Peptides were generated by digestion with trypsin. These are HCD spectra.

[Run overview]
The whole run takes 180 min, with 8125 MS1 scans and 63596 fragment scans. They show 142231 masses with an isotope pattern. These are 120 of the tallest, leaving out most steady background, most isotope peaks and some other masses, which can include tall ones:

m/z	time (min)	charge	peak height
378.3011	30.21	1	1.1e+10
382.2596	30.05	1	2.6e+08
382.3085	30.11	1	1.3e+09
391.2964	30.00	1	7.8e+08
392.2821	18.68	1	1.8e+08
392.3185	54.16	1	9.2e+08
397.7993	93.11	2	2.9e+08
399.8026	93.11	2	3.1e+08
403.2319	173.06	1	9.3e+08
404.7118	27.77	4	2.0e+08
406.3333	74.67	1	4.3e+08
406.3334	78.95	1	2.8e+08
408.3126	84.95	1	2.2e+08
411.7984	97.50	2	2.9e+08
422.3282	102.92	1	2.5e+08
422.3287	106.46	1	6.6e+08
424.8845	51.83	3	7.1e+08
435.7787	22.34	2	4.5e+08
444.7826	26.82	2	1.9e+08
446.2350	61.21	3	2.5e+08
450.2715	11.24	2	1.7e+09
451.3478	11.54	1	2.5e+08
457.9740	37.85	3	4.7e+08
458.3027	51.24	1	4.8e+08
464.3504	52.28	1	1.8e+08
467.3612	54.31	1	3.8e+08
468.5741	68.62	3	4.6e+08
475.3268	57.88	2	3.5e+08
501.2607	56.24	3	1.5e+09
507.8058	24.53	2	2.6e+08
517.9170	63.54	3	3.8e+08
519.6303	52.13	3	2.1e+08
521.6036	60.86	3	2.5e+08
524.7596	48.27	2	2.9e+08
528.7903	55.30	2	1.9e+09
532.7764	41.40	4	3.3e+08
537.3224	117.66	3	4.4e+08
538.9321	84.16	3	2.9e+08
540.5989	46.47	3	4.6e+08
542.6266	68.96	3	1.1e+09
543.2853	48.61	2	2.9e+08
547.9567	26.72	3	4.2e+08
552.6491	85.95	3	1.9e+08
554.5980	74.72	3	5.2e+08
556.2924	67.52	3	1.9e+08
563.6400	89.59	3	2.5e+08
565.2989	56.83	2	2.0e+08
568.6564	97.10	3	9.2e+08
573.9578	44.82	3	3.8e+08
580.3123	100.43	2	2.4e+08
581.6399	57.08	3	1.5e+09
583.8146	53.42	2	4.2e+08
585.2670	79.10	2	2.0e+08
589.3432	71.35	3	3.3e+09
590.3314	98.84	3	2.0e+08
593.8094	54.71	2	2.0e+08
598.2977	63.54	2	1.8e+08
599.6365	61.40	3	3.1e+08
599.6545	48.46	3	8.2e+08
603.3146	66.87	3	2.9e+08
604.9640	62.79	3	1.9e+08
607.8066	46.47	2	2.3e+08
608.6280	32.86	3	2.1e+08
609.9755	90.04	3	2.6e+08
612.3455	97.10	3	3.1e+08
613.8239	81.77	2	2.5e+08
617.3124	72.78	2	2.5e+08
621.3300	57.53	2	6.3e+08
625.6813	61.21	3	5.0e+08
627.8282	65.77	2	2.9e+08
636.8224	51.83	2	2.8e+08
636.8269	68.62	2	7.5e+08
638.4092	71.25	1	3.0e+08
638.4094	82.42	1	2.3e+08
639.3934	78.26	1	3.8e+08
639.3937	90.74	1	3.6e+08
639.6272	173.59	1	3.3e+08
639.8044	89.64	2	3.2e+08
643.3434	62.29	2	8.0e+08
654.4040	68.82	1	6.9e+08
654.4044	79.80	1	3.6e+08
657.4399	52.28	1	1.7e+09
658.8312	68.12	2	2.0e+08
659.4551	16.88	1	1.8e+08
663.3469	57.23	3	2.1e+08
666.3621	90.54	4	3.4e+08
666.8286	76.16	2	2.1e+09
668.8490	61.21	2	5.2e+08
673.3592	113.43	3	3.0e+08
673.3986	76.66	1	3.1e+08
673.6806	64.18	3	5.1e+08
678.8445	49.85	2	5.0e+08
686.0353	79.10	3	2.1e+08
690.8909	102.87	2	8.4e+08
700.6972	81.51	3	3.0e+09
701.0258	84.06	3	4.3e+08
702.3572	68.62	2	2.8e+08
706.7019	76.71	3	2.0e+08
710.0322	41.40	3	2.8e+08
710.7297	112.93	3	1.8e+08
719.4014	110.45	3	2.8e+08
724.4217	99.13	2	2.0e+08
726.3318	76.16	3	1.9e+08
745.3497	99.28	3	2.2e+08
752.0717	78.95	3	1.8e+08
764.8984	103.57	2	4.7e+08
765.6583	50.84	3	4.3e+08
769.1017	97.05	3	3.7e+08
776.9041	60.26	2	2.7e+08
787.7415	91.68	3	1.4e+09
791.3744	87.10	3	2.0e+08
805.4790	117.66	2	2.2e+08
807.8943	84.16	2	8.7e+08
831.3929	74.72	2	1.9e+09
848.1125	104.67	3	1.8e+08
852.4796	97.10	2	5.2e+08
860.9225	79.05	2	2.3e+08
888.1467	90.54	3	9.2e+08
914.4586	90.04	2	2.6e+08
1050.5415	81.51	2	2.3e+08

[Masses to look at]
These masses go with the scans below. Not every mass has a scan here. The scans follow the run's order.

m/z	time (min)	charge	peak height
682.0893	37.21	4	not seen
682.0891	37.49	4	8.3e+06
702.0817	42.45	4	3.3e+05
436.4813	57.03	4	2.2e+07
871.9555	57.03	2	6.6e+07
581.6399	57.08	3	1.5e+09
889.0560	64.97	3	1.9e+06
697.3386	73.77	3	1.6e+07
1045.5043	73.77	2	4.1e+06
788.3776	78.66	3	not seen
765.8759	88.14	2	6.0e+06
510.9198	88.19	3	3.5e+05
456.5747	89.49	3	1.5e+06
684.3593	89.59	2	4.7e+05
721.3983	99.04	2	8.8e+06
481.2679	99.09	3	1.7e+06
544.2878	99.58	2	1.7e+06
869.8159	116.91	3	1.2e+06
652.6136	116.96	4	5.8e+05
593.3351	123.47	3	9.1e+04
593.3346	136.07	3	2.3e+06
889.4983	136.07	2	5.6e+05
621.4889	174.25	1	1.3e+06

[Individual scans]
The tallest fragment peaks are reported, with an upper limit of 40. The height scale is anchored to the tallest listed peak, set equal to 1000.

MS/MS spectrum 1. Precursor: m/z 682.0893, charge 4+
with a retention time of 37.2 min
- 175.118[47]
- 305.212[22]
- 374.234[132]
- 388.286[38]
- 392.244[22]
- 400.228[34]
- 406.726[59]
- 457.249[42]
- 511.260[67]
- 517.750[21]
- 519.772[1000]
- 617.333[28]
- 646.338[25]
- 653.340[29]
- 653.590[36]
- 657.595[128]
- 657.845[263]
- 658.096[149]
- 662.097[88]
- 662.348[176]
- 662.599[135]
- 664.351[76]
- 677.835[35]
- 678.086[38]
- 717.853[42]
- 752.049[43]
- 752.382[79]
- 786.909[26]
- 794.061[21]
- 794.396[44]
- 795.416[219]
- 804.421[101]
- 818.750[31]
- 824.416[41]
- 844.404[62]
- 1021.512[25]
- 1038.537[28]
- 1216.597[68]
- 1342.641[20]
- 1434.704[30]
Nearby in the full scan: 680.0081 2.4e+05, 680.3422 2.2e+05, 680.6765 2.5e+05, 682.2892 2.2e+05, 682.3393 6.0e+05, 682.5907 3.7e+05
Peak assignments:
175.118,y1 +R
400.228,y3 +PQ
406.726,y6++ +QQR
1038.537,y8 +PE
519.772,y8++
1434.704,y12
717.853,y12++
752.049,y19+++
844.404,b12++
795.416,y6-NH3
1021.512,y8-NH3
511.260,y8-NH3++
657.595,p-H3PO4++++
677.835,p-NH3++++
305.212,intact tag
657.845,p-H3PO4++++ isotope
658.096,p-H3PO4++++ 2nd isotope
678.086,p-NH3++++ isotope
752.382,y19+++ isotope
Candidate: (tmtpro)-S(ph)PITTNHRPSPDPEQQRPQR (tentative, 50%); or (tmtpro)-SPIT(ph)TNHRPSPDPEQQRPQR (doubtful, 15%); or (tmtpro)-SPITT(ph)NHRPSPDPEQQRPQR (doubtful, 15%)
These differ only in where the modification sits.

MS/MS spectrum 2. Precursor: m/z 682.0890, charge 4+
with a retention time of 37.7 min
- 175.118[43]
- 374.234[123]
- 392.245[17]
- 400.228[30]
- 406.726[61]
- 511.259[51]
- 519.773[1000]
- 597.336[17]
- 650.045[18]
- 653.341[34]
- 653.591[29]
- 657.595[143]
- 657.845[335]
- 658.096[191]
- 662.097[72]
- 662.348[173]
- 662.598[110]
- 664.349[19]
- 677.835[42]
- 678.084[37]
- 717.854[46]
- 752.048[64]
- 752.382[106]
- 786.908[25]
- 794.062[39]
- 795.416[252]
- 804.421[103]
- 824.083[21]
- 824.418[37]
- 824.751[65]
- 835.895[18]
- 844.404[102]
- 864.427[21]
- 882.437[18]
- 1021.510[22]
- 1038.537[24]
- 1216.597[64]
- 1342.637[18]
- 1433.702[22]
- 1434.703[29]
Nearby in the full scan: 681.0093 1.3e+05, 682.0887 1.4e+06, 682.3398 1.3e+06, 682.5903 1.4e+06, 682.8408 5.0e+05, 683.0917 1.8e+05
Peak assignments:
175.118,y1 +R
400.228,y3 +PQ
406.726,y6++ +QQR
1038.537,y8 +PE
519.773,y8++
1434.703,y12
717.854,y12++
864.427,y14++ +HR
752.048,y19+++
844.404,b12++
795.416,y6-NH3
1021.510,y8-NH3
511.259,y8-NH3++
597.336,b8-H3PO4++
835.895,b12-NH3++
657.595,p-H3PO4++++
677.835,p-NH3++++
657.845,p-H3PO4++++ isotope
658.096,p-H3PO4++++ 2nd isotope
678.084,p-NH3++++ isotope
752.382,y19+++ isotope
Candidate: (tmtpro)-S(ph)PITTNHRPSPDPEQQRPQR (tentative, 50%); or (tmtpro)-SPIT(ph)TNHRPSPDPEQQRPQR (doubtful, 15%); or (tmtpro)-SPITT(ph)NHRPSPDPEQQRPQR (doubtful, 15%)
These differ only in where the modification sits.

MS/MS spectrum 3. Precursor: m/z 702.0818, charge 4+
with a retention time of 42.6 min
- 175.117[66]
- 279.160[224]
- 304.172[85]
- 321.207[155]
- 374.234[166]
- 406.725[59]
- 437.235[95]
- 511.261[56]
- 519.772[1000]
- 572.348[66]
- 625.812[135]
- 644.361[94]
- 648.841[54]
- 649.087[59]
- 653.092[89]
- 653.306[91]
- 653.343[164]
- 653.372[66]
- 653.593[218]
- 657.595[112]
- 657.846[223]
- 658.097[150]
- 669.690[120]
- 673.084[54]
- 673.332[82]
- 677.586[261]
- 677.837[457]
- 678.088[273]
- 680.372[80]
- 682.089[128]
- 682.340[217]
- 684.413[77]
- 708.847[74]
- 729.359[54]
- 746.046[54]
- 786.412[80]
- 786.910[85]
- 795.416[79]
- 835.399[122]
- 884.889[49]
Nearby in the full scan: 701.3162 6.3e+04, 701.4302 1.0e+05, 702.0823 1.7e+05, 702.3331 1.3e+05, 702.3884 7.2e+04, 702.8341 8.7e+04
Peak assignments:
175.117,y1 +R
406.725,y6++
519.772,y8++ +PE
625.812,y10++ +PD
682.340,b3 +(tmtpro)-S(ph)PI
795.416,y6-NH3
511.261,y8-NH3++
708.847,y12-H3PO4++
729.359,b10-H3PO4++
835.399,b12-H3PO4++
677.586,p-H3PO4++++
677.837,p-H3PO4++++ isotope
678.088,p-H3PO4++++ 2nd isotope
Candidate: (tmtpro)-S(ph)PITTNHRPS(ph)PDPEQQRPQR (fairly confident, 85%)

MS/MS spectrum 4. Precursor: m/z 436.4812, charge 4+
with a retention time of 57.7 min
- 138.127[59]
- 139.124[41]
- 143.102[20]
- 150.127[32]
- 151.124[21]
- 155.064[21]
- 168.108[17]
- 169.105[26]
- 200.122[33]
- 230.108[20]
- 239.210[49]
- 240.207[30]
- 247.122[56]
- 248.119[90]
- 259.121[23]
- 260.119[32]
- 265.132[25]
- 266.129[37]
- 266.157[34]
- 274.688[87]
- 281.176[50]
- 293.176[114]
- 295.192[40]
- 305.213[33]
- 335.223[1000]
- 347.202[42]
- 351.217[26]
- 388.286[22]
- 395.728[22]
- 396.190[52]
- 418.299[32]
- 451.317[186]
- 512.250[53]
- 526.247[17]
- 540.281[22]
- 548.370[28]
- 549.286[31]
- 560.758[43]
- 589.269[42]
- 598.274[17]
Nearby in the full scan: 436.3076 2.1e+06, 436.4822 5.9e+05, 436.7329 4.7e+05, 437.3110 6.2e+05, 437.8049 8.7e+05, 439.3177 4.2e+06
Peak assignments:
451.317,y1 +K(tmtpro)
548.370,y2 +P
274.688,y2++
396.190,b3++ +(tmtpro)-YRS(ph)
526.247,b5++ +PY
598.274,b7++ +SG
347.202,b3-H3PO4++
395.728,b4-H3PO4++
560.758,b6-H2O++
549.286,b7-H3PO4++
589.269,b7-H2O++
305.213,intact tag
Candidate: (tmtpro)-YRS(ph)PYSGPK(tmtpro) (confident, 98%)

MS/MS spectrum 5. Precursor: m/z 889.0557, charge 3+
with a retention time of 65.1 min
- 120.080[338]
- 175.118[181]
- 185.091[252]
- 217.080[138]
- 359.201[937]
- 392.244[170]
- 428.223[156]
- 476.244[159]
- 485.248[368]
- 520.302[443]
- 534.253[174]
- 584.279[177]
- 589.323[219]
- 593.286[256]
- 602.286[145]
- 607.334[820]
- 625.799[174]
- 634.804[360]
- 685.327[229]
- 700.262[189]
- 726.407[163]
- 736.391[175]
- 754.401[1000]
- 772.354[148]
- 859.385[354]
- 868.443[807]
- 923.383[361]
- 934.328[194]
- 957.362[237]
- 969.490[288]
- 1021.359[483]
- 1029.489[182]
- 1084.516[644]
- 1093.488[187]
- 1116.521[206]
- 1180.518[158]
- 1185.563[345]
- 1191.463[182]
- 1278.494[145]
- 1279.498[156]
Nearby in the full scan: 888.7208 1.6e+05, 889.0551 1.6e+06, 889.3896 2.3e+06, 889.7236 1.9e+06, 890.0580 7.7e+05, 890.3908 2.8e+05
Peak assignments:
175.118,y1 +R
359.201,y3 +PS
700.262,y6 +SSS(ph)
934.328,y8 +SM(ox)
1021.359,y9 +S
1191.463,y11 +GI
1278.494,y12 +S
392.244,b1 +(tmtpro)-S
520.302,b2 +Q
607.334,b3 +S
754.401,b4 +F
868.443,b5 +N
969.490,b6 +T
1084.516,b7 +D
1185.563,b8 +T
428.223,y4-H3PO4
602.286,y6-H3PO4
923.383,y9-H3PO4
957.362,y9-CH4SO
1093.488,y11-H3PO4
1180.518,y12-H3PO4
589.323,b3-H2O
736.391,b4-H2O
726.407,a4
185.091,internal PS
217.080,internal TD
120.080,immonium F
1279.498,y12 isotope
Candidate: (tmtpro)-SQSFNTDTTTSGISSM(ox)SSS(ph)PSR (fairly confident, 95%)

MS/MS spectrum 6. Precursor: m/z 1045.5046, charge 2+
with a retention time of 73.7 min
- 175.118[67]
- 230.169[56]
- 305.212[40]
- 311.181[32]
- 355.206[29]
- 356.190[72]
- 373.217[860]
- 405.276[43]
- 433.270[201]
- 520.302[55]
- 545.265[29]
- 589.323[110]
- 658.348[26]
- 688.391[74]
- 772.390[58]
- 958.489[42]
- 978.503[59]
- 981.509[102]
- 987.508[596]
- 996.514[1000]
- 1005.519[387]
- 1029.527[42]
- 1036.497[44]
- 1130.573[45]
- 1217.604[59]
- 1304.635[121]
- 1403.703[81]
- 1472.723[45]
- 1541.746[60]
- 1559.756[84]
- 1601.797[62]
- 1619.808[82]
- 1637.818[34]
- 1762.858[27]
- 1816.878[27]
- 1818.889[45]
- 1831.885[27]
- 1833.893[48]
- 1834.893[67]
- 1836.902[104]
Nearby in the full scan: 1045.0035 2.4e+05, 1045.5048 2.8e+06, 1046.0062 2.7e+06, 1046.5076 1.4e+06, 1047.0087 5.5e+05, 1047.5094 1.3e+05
Peak assignments:
175.118,y1 +R
373.217,y3 +PT
545.265,y5 +GD
658.348,y6 +L
772.390,y7 +N
958.489,y9 +SV
1029.527,y10 +A
1130.573,y11 +T
1217.604,y12 +S
1304.635,y13 +S
1403.703,y14 +V
433.270,b1 +(tmtpro)-Q
520.302,b2 +S
355.206,y3-H2O
356.190,y3-NH3
1472.723,y15-H3PO4
1559.756,y16-H3PO4
589.323,b3-H3PO4
688.391,b4-H3PO4
1619.808,b14-H3PO4
405.276,a1
996.514,p-H3PO4++
1036.497,p-H2O++
305.212,intact tag
Candidate: (tmtpro)-QSS(ph)VSSTASVNLGDPTR (confident, 98%)

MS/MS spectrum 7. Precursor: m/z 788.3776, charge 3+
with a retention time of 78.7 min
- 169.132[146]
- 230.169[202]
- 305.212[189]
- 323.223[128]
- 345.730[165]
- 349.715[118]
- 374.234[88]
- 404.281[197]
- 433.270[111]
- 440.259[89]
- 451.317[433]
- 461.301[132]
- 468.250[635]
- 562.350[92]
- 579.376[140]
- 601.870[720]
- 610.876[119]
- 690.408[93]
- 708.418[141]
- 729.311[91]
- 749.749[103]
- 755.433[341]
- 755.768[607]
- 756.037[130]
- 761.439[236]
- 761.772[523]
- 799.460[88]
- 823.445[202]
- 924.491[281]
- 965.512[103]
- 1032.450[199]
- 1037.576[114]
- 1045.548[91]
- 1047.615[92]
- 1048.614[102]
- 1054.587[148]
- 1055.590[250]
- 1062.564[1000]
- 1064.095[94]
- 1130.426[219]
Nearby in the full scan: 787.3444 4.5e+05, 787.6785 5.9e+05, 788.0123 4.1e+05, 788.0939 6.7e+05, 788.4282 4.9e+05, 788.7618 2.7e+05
Peak assignments:
451.317,y1 +K(tmtpro)
579.376,y2 +Q
708.418,y3 +E
823.445,y4 +D
924.491,y5 +T
1037.576,y6 +L
729.311,b4
1130.426,b8
562.350,y2-NH3
690.408,y3-H2O
1032.450,b8-H3PO4
305.212,intact tag
Candidate: (tmtpro)-S(ph)AGEDNDGPVLTDEQK(tmtpro) (fairly confident, 90%)

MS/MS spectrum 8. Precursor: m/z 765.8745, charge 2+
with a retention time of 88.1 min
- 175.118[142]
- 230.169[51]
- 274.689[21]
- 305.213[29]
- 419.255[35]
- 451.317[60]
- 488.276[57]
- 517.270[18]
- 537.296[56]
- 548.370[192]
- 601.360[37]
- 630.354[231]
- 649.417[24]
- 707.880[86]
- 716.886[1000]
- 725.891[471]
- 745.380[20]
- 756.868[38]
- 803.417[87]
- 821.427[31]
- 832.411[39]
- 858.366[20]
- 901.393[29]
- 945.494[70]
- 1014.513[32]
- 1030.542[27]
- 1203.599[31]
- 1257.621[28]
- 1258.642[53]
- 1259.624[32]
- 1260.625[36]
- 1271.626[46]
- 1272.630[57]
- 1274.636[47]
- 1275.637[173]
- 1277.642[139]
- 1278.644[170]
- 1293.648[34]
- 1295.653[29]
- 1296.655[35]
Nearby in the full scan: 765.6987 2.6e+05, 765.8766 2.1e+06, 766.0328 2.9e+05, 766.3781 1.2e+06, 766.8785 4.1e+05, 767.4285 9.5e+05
Peak assignments:
175.118,y1 +R
517.270,y4 +NID
630.354,y5 +L
745.380,y6 +D
832.411,y7 +S
945.494,y8 +L
419.255,b1 +(tmtpro)-N
901.393,b5
1014.513,y9-H3PO4
488.276,b2-H3PO4
601.360,b3-H3PO4
803.417,b5-H3PO4
1030.542,b7-H3PO4
1258.642,b9-H3PO4
716.886,p-H3PO4++
756.868,p-H2O++
305.213,intact tag
Candidate: (tmtpro)-NS(ph)LSDLNIDR (confident, 99%)

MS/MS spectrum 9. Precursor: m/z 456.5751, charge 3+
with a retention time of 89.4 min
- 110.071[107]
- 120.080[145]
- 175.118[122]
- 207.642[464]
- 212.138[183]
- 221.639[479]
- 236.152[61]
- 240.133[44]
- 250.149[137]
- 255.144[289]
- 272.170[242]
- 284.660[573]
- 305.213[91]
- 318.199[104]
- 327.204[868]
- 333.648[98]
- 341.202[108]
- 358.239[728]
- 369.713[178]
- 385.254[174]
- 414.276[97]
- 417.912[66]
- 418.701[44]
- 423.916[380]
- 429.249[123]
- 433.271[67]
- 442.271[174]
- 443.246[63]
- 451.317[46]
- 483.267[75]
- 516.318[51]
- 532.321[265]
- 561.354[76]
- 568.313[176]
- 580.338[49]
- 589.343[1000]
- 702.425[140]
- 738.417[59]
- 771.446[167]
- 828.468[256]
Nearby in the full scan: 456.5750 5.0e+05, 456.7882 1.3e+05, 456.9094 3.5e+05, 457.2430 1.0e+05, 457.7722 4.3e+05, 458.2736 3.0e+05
Peak assignments:
175.118,y1 +R
272.170,y2 +P
385.254,y3 +L
532.321,y4 +F
589.343,y5 +G
702.425,y6 +L
442.271,b1 +(tmtpro)-H
221.639,b1++
250.149,b2++ +G
333.648,b3++ +S(ph)
418.701,b5++ +LG
255.144,y2-NH3
771.446,y7-H3PO4
828.468,y8-H3PO4
568.313,b3-H3PO4
284.660,b3-H3PO4++
341.202,b4-H3PO4++
738.417,b5-H3PO4
369.713,b5-H3PO4++
443.246,b6-H3PO4++
414.276,a1
423.916,p-H3PO4+++
110.071,immonium H
120.080,immonium F
305.213,intact tag
Candidate: (tmtpro)-HGS(ph)LGFLPR (confident, 99%)

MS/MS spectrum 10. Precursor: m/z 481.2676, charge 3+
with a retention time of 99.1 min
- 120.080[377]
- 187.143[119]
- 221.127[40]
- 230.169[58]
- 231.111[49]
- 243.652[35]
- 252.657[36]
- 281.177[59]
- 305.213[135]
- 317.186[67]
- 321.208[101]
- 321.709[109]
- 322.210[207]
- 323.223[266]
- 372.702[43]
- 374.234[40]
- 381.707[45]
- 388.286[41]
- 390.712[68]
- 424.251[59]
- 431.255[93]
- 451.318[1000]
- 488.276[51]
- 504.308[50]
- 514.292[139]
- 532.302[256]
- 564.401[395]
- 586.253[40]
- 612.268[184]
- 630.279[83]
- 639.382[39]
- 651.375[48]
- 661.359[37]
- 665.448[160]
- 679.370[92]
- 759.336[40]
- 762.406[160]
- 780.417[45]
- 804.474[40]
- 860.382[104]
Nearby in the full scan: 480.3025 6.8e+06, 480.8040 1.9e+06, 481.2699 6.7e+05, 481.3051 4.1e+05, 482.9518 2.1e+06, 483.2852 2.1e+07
Peak assignments:
451.318,y1 +K(tmtpro)
564.401,y2 +L
665.448,y3 +T
630.279,b3 +(tmtpro)-S(ph)GT
431.255,b2-H3PO4
532.302,b3-H3PO4
612.268,b3-H2O
679.370,b4-H3PO4
759.336,b4-H2O
780.417,b5-H3PO4
860.382,b5-H2O
120.080,immonium F
305.213,intact tag
Candidate: (tmtpro)-S(ph)GTFTLK(tmtpro) (confident, 98%)

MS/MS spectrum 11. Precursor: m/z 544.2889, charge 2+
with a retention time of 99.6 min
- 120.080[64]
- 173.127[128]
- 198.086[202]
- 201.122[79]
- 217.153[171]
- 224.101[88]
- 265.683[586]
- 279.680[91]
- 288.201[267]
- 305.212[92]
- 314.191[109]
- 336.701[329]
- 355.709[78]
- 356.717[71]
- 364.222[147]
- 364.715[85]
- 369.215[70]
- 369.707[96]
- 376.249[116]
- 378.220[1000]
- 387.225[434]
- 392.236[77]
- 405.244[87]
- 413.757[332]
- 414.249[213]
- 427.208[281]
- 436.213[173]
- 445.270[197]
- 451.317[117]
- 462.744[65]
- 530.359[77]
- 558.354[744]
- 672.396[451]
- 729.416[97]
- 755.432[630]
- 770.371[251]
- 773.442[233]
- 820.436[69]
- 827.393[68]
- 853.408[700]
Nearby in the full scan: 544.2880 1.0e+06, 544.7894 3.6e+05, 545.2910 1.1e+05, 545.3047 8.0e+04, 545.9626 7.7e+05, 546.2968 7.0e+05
Peak assignments:
217.153,y2 +VV
376.249,b1 +(tmtpro)-A
770.371,b4 +S(ph)LN
445.270,b2-H3PO4
558.354,b3-H3PO4
672.396,b4-H3PO4
773.442,b5-H3PO4
853.408,b5-H2O
305.212,intact tag
Candidate: (tmtpro)-AS(ph)LNTVV (confident, 98%)

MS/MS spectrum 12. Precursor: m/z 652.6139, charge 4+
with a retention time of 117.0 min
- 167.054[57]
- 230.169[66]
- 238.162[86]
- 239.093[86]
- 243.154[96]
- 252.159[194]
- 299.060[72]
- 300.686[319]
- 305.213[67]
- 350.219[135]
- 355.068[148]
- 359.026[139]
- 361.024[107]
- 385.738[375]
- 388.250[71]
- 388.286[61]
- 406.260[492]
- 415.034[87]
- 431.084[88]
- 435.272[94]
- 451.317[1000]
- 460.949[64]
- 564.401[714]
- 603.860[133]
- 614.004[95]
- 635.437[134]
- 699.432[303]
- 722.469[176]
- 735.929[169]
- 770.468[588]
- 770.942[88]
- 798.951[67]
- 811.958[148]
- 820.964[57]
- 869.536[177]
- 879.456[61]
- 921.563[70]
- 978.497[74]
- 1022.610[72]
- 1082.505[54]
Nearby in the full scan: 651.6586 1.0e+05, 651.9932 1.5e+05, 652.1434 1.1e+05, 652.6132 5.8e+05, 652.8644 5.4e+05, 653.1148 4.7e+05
Peak assignments:
451.317,y1 +K(tmtpro)
564.401,y2 +L
635.437,y3 +A
722.469,y4 +S
921.563,y6 +AQ
1022.610,y7 +T
735.929,y11++
406.260,b1 +(tmtpro)-T
699.432,b4 +PPV
770.468,b5 +A
869.536,b6 +V
879.456,b14++
820.964,y13-H3PO4++
978.497,b16-NH3++
305.213,intact tag
Candidate: (tmtpro)-TPPVAVTS(ph)PITHTAQSALK(tmtpro) (fairly confident, 95%)

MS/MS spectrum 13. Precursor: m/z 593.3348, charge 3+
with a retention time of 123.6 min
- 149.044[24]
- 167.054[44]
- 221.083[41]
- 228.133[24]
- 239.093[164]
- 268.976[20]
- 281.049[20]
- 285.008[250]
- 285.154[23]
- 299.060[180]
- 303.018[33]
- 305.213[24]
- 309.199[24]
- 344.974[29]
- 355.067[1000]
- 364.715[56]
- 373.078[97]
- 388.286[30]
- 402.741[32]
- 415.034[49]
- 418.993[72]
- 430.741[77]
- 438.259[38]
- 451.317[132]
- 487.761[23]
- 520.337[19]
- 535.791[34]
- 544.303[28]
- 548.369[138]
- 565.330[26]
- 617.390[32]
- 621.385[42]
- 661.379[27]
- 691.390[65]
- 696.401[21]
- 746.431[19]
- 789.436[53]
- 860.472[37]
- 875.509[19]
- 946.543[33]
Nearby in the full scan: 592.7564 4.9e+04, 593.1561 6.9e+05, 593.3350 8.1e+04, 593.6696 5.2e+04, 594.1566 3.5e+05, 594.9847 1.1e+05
Peak assignments:
451.317,y1 +K(tmtpro)
487.761,y6++
544.303,y7++ +I
691.390,b4
875.509,b6 +IA
946.543,b7 +A
520.337,y2-H3PO4
621.385,y3-H3PO4
535.791,y7-NH3++
305.213,intact tag
Candidate: (tmtpro)-SLGEIAALTS(ph)K(tmtpro) (leaning, 75%); or (tmtpro)-SLGEIAALT(ph)SK(tmtpro) (doubtful, 10%)
These differ only in where the modification sits.

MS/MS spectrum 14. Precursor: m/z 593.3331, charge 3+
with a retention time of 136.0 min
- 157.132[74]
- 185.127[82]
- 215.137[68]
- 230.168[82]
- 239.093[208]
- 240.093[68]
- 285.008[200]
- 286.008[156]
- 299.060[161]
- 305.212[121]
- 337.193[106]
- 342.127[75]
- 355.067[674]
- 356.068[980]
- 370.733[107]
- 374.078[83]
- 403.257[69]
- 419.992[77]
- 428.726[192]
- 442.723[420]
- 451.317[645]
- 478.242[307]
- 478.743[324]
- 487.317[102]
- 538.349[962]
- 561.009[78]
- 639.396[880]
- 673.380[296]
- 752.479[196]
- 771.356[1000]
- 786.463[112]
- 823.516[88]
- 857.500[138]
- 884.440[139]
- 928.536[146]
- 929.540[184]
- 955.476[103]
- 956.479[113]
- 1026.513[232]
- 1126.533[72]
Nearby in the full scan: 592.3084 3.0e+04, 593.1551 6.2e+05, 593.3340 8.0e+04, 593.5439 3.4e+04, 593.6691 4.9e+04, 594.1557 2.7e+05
Peak assignments:
451.317,y1 +K(tmtpro)
538.349,y2 +S
639.396,y3 +T
752.479,y4 +L
823.516,y5 +A
771.356,b4
884.440,b5 +I
955.476,b6 +A
1026.513,b7 +A
403.257,y5-H2O++
487.317,b2-H3PO4
673.380,b4-H3PO4
786.463,b5-H3PO4
857.500,b6-H3PO4
928.536,b7-H3PO4
157.132,internal IA-CO
185.127,internal IA
215.137,internal LT
305.212,intact tag
956.479,b6 isotope
Candidate: (tmtpro)-S(ph)LGEIAALTSK(tmtpro) (fairly confident, 90%)

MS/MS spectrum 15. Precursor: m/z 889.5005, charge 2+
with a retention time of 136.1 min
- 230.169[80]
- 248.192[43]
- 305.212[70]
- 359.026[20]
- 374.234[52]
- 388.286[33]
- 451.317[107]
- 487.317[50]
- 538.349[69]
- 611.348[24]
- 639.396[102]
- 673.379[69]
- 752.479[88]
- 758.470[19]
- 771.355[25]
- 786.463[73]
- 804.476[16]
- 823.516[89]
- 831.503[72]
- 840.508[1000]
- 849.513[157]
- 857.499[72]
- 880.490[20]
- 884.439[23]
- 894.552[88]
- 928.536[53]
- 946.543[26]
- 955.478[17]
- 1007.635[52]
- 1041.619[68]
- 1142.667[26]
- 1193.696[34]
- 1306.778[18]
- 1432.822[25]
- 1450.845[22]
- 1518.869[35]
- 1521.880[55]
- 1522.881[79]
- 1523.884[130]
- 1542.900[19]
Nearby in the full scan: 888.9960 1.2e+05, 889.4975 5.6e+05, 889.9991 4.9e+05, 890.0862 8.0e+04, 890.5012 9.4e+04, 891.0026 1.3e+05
Same neutral mass as scan 14, at another charge and at about the same time. Shared peaks include scan 14's b4, b5, b6, y1, y2, y3, y4 and y5.
Peak assignments:
451.317,y1 +K(tmtpro)
538.349,y2 +S
639.396,y3 +T
752.479,y4 +L
823.516,y5 +A
894.552,y6 +A
1007.635,y7 +I
1193.696,y9 +GE
1306.778,y10 +L
771.355,b4
884.439,b5 +I
955.478,b6 +A
487.317,b2-H3PO4
673.379,b4-H3PO4
786.463,b5-H3PO4
857.499,b6-H3PO4
928.536,b7-H3PO4
1041.619,b8-H3PO4
1142.667,b9-H3PO4
840.508,p-H3PO4++
880.490,p-H2O++
305.212,intact tag
Candidate: (tmtpro)-S(ph)LGEIAALTSK(tmtpro) (confident, 99%)

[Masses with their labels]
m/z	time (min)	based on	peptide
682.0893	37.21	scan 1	(tmtpro)-S(ph)PITTNHRPSPDPEQQRPQR (site uncertain)
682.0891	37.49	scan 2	(tmtpro)-S(ph)PITTNHRPSPDPEQQRPQR (only a guess)
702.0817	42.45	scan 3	(tmtpro)-S(ph)PITTNHRPS(ph)PDPEQQRPQR
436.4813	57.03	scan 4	(tmtpro)-YRS(ph)PYSGPK(tmtpro)
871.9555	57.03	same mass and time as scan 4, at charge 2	(tmtpro)-YRS(ph)PYSGPK(tmtpro)
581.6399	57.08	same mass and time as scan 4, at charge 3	(tmtpro)-YRS(ph)PYSGPK(tmtpro)
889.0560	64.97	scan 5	(tmtpro)-SQSFNTDTTTSGISSM(ox)SSS(ph)PSR
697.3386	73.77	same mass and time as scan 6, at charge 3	(tmtpro)-QSS(ph)VSSTASVNLGDPTR
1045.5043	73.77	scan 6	(tmtpro)-QSS(ph)VSSTASVNLGDPTR
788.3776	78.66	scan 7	(tmtpro)-S(ph)AGEDNDGPVLTDEQK(tmtpro)
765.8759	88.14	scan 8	(tmtpro)-NS(ph)LSDLNIDR
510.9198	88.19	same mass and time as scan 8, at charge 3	(tmtpro)-NS(ph)LSDLNIDR
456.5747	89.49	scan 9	(tmtpro)-HGS(ph)LGFLPR
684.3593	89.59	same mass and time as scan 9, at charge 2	(tmtpro)-HGS(ph)LGFLPR
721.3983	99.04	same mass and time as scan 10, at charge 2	(tmtpro)-S(ph)GTFTLK(tmtpro)
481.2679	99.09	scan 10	(tmtpro)-S(ph)GTFTLK(tmtpro)
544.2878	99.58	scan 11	(tmtpro)-AS(ph)LNTVV
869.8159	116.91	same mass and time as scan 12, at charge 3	(tmtpro)-TPPVAVTS(ph)PITHTAQSALK(tmtpro)
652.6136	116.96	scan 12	(tmtpro)-TPPVAVTS(ph)PITHTAQSALK(tmtpro)
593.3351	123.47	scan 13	(tmtpro)-SLGEIAALTS(ph)K(tmtpro) (site uncertain)
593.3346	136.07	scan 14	(tmtpro)-S(ph)LGEIAALTSK(tmtpro)
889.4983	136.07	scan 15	(tmtpro)-S(ph)LGEIAALTSK(tmtpro)
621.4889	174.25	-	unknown